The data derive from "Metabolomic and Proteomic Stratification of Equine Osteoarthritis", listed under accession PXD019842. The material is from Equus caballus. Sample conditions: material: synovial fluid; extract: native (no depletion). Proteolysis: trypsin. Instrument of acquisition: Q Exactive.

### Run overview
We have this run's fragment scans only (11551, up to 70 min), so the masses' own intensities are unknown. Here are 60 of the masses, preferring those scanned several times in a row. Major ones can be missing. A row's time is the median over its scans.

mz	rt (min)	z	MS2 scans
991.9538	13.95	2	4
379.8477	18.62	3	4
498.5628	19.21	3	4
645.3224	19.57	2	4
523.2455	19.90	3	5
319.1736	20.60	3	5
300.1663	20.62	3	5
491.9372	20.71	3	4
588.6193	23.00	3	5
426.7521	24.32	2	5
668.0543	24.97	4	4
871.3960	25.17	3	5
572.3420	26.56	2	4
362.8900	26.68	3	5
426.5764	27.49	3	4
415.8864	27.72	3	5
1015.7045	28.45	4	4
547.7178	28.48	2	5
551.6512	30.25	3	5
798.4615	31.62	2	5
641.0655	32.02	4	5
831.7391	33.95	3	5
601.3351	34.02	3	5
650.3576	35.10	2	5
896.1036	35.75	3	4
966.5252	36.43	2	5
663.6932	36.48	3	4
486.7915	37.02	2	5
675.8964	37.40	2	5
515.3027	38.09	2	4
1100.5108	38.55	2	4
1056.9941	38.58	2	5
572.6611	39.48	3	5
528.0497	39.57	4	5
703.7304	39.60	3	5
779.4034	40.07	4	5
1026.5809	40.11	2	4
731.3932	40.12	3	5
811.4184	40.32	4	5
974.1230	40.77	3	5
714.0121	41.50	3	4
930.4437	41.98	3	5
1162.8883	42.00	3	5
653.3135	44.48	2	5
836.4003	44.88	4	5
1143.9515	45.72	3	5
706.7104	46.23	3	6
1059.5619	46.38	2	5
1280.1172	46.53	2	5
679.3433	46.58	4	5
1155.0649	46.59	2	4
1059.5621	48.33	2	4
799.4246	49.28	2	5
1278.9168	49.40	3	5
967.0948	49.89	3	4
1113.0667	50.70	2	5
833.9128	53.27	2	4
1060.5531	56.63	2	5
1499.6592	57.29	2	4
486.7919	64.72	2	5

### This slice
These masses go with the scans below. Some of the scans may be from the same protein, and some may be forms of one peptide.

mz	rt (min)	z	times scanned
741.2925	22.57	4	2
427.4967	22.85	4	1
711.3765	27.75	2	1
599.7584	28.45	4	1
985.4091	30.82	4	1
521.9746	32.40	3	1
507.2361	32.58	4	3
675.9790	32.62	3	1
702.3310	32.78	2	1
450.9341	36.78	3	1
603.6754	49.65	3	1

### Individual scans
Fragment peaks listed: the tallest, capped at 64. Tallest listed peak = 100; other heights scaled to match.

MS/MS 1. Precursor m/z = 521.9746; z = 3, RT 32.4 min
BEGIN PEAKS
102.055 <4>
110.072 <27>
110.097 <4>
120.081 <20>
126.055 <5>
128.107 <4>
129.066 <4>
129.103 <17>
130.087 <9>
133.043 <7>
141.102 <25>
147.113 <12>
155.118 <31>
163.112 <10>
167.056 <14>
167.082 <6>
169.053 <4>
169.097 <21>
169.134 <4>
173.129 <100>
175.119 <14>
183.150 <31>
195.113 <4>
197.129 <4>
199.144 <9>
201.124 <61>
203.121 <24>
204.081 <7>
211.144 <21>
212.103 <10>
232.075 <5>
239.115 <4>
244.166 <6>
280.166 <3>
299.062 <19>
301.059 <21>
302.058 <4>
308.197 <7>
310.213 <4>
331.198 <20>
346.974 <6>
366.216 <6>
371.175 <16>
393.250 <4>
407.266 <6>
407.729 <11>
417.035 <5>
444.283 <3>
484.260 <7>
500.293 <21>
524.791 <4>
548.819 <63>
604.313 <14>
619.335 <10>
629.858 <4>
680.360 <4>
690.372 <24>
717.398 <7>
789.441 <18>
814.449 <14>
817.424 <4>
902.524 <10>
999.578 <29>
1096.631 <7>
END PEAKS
Call: SIVPAPPLVAC(cam)VK(cam)R
Chance of being right: 75%
Source protein: Serotransferrin (TF, P27425), if the peptide is right
Peak identities: y1 at 175.119, y4 at 619.335, y5 at 690.372, y6 at 789.441, y7 at 902.524, y8 at 999.578, y8²⁺ at 500.293, y9 at 1096.631, y9²⁺ at 548.819, b2 at 201.124, a2 at 173.129, int. PPL at 308.197, int. IVP at 310.213, int. PPLV at 407.266, Imm-C(cam) at 133.043

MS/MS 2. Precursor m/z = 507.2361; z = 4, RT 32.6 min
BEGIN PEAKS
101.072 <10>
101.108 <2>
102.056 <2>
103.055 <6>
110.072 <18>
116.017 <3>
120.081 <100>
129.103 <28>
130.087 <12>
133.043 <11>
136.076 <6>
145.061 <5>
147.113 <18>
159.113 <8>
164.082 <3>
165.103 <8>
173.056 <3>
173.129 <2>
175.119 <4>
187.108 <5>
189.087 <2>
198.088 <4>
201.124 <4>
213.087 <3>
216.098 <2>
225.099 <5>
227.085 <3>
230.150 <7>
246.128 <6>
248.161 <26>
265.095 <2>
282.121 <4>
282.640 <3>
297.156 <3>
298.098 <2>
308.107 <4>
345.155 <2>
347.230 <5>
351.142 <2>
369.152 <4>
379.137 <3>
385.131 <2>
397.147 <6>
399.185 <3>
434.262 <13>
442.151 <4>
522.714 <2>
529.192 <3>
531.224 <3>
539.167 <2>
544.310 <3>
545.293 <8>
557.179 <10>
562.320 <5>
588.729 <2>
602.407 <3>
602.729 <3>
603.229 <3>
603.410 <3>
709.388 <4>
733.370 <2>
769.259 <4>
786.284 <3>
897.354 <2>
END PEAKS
Call: N(deam)GSHC(cam)PDKFC(cam)LFQSVTK
Chance of being right: 99%
Source protein: a variant or close relative of Serotransferrin (TF, P27425)
Peak identities: y1 at 147.113, y2 at 248.161, y3 at 347.230, y4 at 434.262, y5 at 562.320, y6 at 709.388, b2 at 173.056, b4 at 397.147, b5 at 557.179, b7 at 769.259, b7²⁺ at 385.131, b8 at 897.354, b9²⁺ at 522.714, b10²⁺ at 602.729, y1-H2O at 129.103, y1-NH3 at 130.087, y2-H2O at 230.150, y5-H2O at 544.310, y5-NH3 at 545.293, b4-H2O at 379.137, b5-H2O at 539.167, a2 at 145.061, a4 at 369.152, int. SV-CO at 159.113, int. VT-CO at 173.129, int. SV at 187.108, int. QS-H2O at 198.088, int. VT at 201.124, int. PD at 213.087, int. QS at 216.098, int. SH at 225.099, int. GSH at 282.121, int. HC(cam) at 298.098, int. FC(cam) at 308.107, int. GSHC(cam) at 442.151, Imm-Q at 101.072, Imm-K at 101.108, Imm-H at 110.072, Imm-F at 120.081, Imm-C(cam) at 133.043, b10²⁺+i at 603.229

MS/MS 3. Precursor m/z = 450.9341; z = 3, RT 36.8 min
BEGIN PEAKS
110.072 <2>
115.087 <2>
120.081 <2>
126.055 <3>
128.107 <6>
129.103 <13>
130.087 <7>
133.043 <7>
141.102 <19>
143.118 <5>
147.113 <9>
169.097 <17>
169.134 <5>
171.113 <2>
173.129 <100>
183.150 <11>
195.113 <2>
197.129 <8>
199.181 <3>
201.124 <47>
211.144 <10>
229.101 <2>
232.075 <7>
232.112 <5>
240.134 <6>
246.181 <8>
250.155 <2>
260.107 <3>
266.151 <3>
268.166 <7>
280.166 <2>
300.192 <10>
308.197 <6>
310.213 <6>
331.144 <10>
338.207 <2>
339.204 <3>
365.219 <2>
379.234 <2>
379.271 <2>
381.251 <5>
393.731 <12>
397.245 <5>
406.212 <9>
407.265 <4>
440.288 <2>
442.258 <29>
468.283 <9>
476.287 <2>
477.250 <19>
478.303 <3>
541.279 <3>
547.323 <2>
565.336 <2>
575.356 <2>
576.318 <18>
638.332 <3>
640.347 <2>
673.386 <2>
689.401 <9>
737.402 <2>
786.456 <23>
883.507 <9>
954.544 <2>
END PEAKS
Call: SIVPAPPLVAC(cam)VK
Chance of being right: 99%
Source protein: Serotransferrin (TF, P27425)
Peak identities: y1 at 147.113, y2 at 246.181, y3 at 406.212, y4 at 477.250, y5 at 576.318, y6 at 689.401, y7 at 786.456, y7²⁺ at 393.731, y8 at 883.507, y8²⁺ at 442.258, y9 at 954.544, b2 at 201.124, b3 at 300.192, b4 at 397.245, b5 at 468.283, b6 at 565.336, y1-H2O at 129.103, y1-NH3 at 130.087, b4-H2O at 379.234, b6-H2O at 547.323, a2 at 173.129, a5 at 440.288, int. PA-CO at 141.102, int. VA-CO at 143.118, int. PA at 169.097, int. VP-CO at 169.134, int. VA at 171.113, int. PL-CO at 183.150, int. PP at 195.113, int. VP at 197.129, int. PL at 211.144, int. AC(cam) at 232.075, int. C(cam)V-CO at 232.112, int. C(cam)V at 260.107, int. PAP at 266.151, int. VPA at 268.166, int. PPL at 308.197, int. IVP at 310.213, int. VAC(cam) at 331.144, int. VPAP at 365.219, int. IVPA at 381.251, int. PPLV at 407.265, int. PAPPL at 476.287, int. PPLVA at 478.303, int. PLVAC(cam) at 541.279, int. PAPPLV at 575.356, int. PPLVAC(cam) at 638.332, int. PLVAC(cam)V at 640.347, Imm-C(cam) at 133.043

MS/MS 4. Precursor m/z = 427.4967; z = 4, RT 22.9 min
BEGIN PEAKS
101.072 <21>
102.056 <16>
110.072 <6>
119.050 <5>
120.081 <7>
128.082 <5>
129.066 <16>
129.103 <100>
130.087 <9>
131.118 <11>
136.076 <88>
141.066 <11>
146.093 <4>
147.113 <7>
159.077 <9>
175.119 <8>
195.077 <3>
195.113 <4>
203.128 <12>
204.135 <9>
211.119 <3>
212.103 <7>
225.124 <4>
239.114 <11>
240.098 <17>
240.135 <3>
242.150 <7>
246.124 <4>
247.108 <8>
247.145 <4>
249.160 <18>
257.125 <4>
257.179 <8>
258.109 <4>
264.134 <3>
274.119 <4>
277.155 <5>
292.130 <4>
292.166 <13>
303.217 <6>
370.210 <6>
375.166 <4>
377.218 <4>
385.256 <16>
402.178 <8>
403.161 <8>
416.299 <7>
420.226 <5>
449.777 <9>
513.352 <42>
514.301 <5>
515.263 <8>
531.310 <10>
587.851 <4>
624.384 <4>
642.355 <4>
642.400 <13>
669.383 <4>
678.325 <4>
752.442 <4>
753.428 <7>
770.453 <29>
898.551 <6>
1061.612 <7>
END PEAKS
Call: IQQYIYKQEPIRK
Chance of being right: 99%
Source protein: SMB domain-containing protein (F6VTD3)
Peak identities: y1 at 147.113, y2 at 303.217, y3 at 416.299, y4 at 513.352, y4²⁺ at 257.179, y5 at 642.400, y6 at 770.453, y7 at 898.551, y7²⁺ at 449.777, y8 at 1061.612, y8²⁺ at 531.310, y9²⁺ at 587.851, y10²⁺ at 669.383, b2 at 242.150, b3 at 370.210, y1-H2O at 129.103, y1-NH3 at 130.087, y5-H2O at 624.384, y6-H2O at 752.442, y6-NH3 at 753.428, y6-NH3²⁺ at 377.218, b2-NH3 at 225.124, b4-H2O at 515.263, int. QE-H2O at 240.098, int. YI-CO at 249.160, int. QQ at 257.125, int. QE at 258.109, int. QY-CO at 264.134, int. YI at 277.155, int. QY at 292.130, int. YK at 292.166, int. YKQ at 420.226, Imm-Q at 101.072, Imm-E at 102.056, Imm-Y at 136.076

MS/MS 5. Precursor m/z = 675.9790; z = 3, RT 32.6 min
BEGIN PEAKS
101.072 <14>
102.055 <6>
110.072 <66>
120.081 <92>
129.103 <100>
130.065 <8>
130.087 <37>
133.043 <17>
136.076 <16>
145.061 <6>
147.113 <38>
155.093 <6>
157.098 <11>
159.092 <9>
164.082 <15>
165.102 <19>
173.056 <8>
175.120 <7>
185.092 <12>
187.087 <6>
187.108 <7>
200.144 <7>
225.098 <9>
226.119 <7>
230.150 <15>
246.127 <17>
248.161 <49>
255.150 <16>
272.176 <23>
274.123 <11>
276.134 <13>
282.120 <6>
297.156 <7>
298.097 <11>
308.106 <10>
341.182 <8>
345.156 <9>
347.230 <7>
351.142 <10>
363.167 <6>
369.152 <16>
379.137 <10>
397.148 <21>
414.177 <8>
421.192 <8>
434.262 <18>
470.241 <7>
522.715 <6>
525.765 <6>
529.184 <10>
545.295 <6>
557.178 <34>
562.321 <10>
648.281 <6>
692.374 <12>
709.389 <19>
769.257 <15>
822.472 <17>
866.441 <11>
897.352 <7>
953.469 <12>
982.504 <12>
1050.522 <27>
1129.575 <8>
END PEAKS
The same neutral mass as scan 2, at another charge and at about the same time. Shared peaks include that scan's b8, b9²⁺, y1, y2, y3, y4, y5 and y6.
Call: N(deam)GSHC(cam)PDKFC(cam)LFQSVTK
Chance of being right: 98%
Source protein: a variant or close relative of Serotransferrin (TF, P27425)
Peak identities: y1 at 147.113, y2 at 248.161, y3 at 347.230, y4 at 434.262, y5 at 562.321, y6 at 709.389, y7 at 822.472, y8 at 982.504, y9 at 1129.575, b2 at 173.056, b4 at 397.148, b5 at 557.178, b7 at 769.257, b8 at 897.352, b9²⁺ at 522.715, y1-H2O at 129.103, y1-NH3 at 130.087, y2-H2O at 230.150, y5-NH3 at 545.295, b4-H2O at 379.137, a2 at 145.061, a4 at 369.152, a5 at 529.184, int. SV at 187.108, int. SH at 225.098, int. C(cam)L-CO at 246.127, int. C(cam)L at 274.123, int. FQ at 276.134, int. GSH at 282.120, int. HC(cam) at 298.097, int. FC(cam) at 308.106, int. PDK at 341.182, int. FQS-H2O at 345.156, int. FQS at 363.167, int. FC(cam)L at 421.192, int. PDKFC(cam) at 648.281, Imm-Q at 101.072, Imm-H at 110.072, Imm-F at 120.081, Imm-C(cam) at 133.043

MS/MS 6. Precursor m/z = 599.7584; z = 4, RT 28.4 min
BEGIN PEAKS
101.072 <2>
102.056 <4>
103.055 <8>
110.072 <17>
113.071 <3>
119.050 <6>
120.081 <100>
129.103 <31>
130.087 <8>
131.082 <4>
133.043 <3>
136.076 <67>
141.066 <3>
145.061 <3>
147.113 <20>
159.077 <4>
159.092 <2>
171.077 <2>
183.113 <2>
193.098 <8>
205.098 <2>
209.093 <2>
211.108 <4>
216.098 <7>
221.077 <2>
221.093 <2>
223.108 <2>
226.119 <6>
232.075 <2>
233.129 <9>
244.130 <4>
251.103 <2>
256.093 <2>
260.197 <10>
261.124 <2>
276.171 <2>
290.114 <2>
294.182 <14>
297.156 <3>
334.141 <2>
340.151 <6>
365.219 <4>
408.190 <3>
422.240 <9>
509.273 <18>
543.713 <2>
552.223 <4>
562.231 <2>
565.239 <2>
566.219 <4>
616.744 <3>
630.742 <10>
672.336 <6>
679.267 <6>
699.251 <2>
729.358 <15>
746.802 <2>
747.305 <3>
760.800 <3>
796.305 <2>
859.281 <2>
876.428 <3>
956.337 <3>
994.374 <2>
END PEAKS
Call: GTDKC(cam)AC(cam)SNHEPYFGYSGAFK
Chance of being right: 99%
Source protein: Serotransferrin (TF, P27425)
Peak identities: y1 at 147.113, y2 at 294.182, y3 at 365.219, y3²⁺ at 183.113, y4 at 422.240, y5 at 509.273, y6 at 672.336, y7 at 729.358, y8 at 876.428, b2 at 159.077, b5 at 562.231, b9 at 994.374, b10²⁺ at 566.219, b11²⁺ at 630.742, b12²⁺ at 679.267, b13²⁺ at 760.800, y1-H2O at 129.103, y1-NH3 at 130.087, y2-H2O at 276.171, b2-H2O at 141.066, b3-H2O at 256.093, a2 at 131.082, int. SG at 145.061, int. GY-CO at 193.098, int. FG at 205.098, int. SGA at 216.098, int. GY at 221.093, int. YS-CO at 223.108, int. C(cam)A at 232.075, int. PY-CO at 233.129, int. DK at 244.130, int. YS at 251.103, int. PY at 261.124, int. PYF at 408.190, Imm-E at 102.056, Imm-H at 110.072, Imm-F at 120.081, Imm-C(cam) at 133.043, Imm-Y at 136.076

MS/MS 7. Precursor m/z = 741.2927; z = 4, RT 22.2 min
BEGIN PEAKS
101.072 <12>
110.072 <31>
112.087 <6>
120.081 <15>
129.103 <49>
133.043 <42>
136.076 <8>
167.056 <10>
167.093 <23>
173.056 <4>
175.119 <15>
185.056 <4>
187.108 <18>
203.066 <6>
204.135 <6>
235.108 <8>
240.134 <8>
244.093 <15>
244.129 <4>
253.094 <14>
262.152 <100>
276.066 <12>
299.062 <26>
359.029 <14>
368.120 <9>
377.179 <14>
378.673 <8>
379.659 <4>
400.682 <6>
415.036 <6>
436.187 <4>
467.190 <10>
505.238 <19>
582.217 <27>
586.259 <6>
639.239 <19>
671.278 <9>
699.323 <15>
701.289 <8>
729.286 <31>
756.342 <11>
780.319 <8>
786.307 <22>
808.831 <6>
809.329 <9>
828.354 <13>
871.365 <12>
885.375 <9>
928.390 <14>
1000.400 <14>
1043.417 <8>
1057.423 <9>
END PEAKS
Call: DVDHDFVGDAC(cam)DSDQDKDGDGH(cam)QDSR
Chance of being right: 90%
Source protein: Cartilage oligomeric matrix protein (COMP, F6U3D3)
Peak identities: y1 at 175.119, y2 at 262.152, y3 at 377.179, y4 at 505.238, y5 at 699.323, y6 at 756.342, y6²⁺ at 378.673, y7 at 871.365, y7²⁺ at 436.187, y8 at 928.390, y9 at 1043.417, y10²⁺ at 586.259, y14²⁺ at 808.831, b4 at 467.190, b5 at 582.217, b6 at 729.286, b7 at 828.354, b8 at 885.375, b9 at 1000.400, a2 at 187.108, a6 at 701.289, int. GD at 173.056, int. DS-H2O at 185.056, int. DS at 203.066, int. DQ at 244.093, int. DK at 244.129, int. DH at 253.094, int. C(cam)D at 276.066, int. DHD at 368.120, Imm-Q at 101.072, Imm-H at 110.072, Imm-R-NH3 at 112.087, Imm-F at 120.081, Imm-C(cam) at 133.043, y14²⁺+i at 809.329

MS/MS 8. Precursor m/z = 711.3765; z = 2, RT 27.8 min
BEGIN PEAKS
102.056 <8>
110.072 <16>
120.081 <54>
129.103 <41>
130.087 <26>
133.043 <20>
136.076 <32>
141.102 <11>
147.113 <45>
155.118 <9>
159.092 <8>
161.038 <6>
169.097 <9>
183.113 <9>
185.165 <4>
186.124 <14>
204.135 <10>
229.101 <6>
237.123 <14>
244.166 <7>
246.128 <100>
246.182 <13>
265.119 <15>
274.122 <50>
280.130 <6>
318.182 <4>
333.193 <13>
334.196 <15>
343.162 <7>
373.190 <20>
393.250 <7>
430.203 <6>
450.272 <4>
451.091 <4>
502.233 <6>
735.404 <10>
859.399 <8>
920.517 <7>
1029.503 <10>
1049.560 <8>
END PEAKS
Call: C(cam)LVEK(cam)GDVAFVK
Chance of being right: 65%
Close rivals: C(cam)LVEKGD(cam)VAFVK (10%)
The fragments leave the site open.
Source protein: Serotransferrin (TF, P27425), if the peptide is right
Peak identities (top candidate): y1 at 147.113, y2 at 246.182, y3 at 393.250, y7 at 735.404, y8 at 920.517, y9 at 1049.560, b2 at 274.122, b3 at 373.190, b4 at 502.233, b7 at 859.399, b7²⁺ at 430.203, b9 at 1029.503, y1-H2O at 129.103, y1-NH3 at 130.087, a1 at 133.043, a2 at 246.128, int. VAF at 318.182, int. GDVA at 343.162, Imm-E at 102.056, Imm-F at 120.081

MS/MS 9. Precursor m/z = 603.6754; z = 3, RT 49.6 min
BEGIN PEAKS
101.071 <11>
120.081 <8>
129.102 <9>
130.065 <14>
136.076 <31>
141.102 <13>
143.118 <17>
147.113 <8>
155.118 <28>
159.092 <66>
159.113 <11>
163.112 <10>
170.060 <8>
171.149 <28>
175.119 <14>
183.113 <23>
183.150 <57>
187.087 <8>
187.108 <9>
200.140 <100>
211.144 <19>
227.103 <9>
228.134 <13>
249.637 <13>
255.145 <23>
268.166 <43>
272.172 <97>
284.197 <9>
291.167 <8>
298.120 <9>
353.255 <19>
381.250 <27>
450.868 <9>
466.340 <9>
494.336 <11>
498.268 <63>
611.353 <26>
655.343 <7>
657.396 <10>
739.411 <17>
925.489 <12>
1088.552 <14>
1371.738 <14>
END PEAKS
Call: NIPIGLLYWQLPEPR
Chance of being right: 99%
Source protein: Serotransferrin (TF, P27425)
Peak identities: y1 at 175.119, y2 at 272.172, y4 at 498.268, y4²⁺ at 249.637, y5 at 611.353, y6 at 739.411, y7 at 925.489, y8 at 1088.552, y11 at 1371.738, b2 at 228.134, y2-NH3 at 255.145, a2 at 200.140, int. IP-CO at 183.150, int. IP at 211.144, int. PE at 227.103, int. PIG at 268.166, int. IGL at 284.197, int. IPIG at 381.250, int. PIGLL at 494.336, int. PIGLLY at 657.396, Imm-Q at 101.071, Imm-Y at 136.076, Imm-W at 159.092

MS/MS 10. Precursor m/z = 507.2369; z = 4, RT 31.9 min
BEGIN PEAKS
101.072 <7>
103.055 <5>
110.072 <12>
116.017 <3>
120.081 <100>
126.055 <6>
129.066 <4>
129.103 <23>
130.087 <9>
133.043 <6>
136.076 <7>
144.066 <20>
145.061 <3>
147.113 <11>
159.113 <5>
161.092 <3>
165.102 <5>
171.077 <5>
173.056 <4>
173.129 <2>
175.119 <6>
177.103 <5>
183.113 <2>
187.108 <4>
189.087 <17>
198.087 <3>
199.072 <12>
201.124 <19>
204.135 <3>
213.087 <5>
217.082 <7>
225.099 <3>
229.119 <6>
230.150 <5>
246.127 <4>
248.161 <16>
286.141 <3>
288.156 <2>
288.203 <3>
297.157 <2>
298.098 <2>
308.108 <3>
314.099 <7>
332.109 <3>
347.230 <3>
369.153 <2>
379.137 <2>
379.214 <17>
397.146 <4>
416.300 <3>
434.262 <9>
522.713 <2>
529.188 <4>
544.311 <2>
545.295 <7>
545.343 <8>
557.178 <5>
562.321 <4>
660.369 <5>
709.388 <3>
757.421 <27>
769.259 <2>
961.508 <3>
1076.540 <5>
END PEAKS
Same precursor as scan 2. Shared peaks include scan 2's b7, b9²⁺, y1, y2, y3, y4, y5 and y6.
Call: N(deam)GSHC(cam)PDKFC(cam)LFQSVTK
Chance of being right: 98%
Source protein: a variant or close relative of Serotransferrin (TF, P27425)
Peak identities: y1 at 147.113, y2 at 248.161, y3 at 347.230, y4 at 434.262, y5 at 562.321, y6 at 709.388, b2 at 173.056, b4 at 397.146, b5 at 557.178, b7 at 769.259, b9²⁺ at 522.713, y1-H2O at 129.103, y1-NH3 at 130.087, y2-H2O at 230.150, y5-H2O at 544.311, y5-NH3 at 545.295, b4-H2O at 379.137, a2 at 145.061, a4 at 369.153, int. SV-CO at 159.113, int. VT-CO at 173.129, int. VT-H2O at 183.113, int. SV at 187.108, int. VT at 201.124, int. PD at 213.087, int. SH at 225.099, int. SVT at 288.156, int. HC(cam) at 298.098, int. FC(cam) at 308.108, Imm-Q at 101.072, Imm-H at 110.072, Imm-F at 120.081, Imm-C(cam) at 133.043

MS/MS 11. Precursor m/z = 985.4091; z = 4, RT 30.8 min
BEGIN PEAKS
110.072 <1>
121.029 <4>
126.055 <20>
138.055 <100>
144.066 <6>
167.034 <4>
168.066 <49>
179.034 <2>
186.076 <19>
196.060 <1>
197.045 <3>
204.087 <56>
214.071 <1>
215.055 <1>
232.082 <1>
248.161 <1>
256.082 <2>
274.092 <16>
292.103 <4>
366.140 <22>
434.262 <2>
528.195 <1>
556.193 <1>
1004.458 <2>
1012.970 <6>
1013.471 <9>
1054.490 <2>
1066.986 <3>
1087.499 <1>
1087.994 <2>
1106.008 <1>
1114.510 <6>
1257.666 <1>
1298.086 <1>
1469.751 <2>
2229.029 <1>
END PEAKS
Call: N(HexNAc4Hex5NeuAc1)GSHC(cam)PDKFC(cam)LFQSVTK
Chance of being right: 90%
Source protein: a variant or close relative of Serotransferrin (TF, P27425)
Peak identities: y2 at 248.161, y4 at 434.262, y10 at 1257.666, y12 at 1469.751, b5 at 556.193, ox HexNAc fragment at 138.055, ox HexNAc fragment at 144.066, ox HexNAc-2H2O at 168.066, ox HexNAc-H2O at 186.076, ox HexNAc at 204.087, ox NeuAc-H2O at 274.092, ox NeuAc at 292.103, ox HexHexNAc at 366.140, ox Hex2HexNAc at 528.195, Y0²⁺ at 1012.970, Y1²⁺ at 1114.510, Imm-H at 110.072, Y0²⁺+i at 1013.471

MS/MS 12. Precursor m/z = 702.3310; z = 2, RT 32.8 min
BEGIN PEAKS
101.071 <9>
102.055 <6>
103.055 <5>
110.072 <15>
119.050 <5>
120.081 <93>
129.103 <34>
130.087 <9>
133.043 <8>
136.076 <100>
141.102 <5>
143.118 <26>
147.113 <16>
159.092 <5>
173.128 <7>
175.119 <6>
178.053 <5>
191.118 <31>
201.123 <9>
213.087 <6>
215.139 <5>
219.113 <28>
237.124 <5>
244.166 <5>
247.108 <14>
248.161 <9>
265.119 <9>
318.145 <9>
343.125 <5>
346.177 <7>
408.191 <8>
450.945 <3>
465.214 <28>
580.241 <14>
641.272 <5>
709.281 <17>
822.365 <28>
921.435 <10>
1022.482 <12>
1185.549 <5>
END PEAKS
Call: FAYTVLEDGC(cam)TK
Chance of being right: 99%
Source protein: Collagen type III alpha 1 chain (COL3A1, A0A9L0T3T3)
Peak identities: y1 at 147.113, y2 at 248.161, y3 at 408.191, y4 at 465.214, y5 at 580.241, y6 at 709.281, y7 at 822.365, y8 at 921.435, y9 at 1022.482, y10 at 1185.549, b2 at 219.113, y1-H2O at 129.103, y1-NH3 at 130.087, a2 at 191.118, int. TV-CO at 173.128, int. TV at 201.123, int. YT-CO at 237.124, int. YT-H2O at 247.108, int. YT at 265.119, Imm-E at 102.055, Imm-F at 120.081, Imm-C(cam) at 133.043, Imm-Y at 136.076

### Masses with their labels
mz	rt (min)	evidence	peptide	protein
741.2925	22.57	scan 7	DVDHDFVGDAC(cam)DSDQDKDGDGH(cam)QDSR	COMP
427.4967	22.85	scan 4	IQQYIYKQEPIRK	SMB domain-containing protein (F6VTD3)
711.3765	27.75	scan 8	C(cam)LVEK(cam)GDVAFVK (uncertain)	TF, if the peptide is right
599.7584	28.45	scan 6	GTDKC(cam)AC(cam)SNHEPYFGYSGAFK	TF
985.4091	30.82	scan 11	N(HexNAc4Hex5NeuAc1)GSHC(cam)PDKFC(cam)LFQSVTK	a variant or close relative of TF
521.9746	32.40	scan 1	SIVPAPPLVAC(cam)VK(cam)R (uncertain)	TF, if the peptide is right
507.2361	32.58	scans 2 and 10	N(deam)GSHC(cam)PDKFC(cam)LFQSVTK	a variant or close relative of TF
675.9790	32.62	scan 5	N(deam)GSHC(cam)PDKFC(cam)LFQSVTK	a variant or close relative of TF
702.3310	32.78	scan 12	FAYTVLEDGC(cam)TK	COL3A1
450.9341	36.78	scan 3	SIVPAPPLVAC(cam)VK	TF
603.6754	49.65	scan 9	NIPIGLLYWQLPEPR	TF

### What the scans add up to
- Scans 2, 3, 5, 6, 9, 10 and 11: 4 peptides of Serotransferrin (TF, P27425) or of its close relatives. Scans 1 and 8 may belong here too.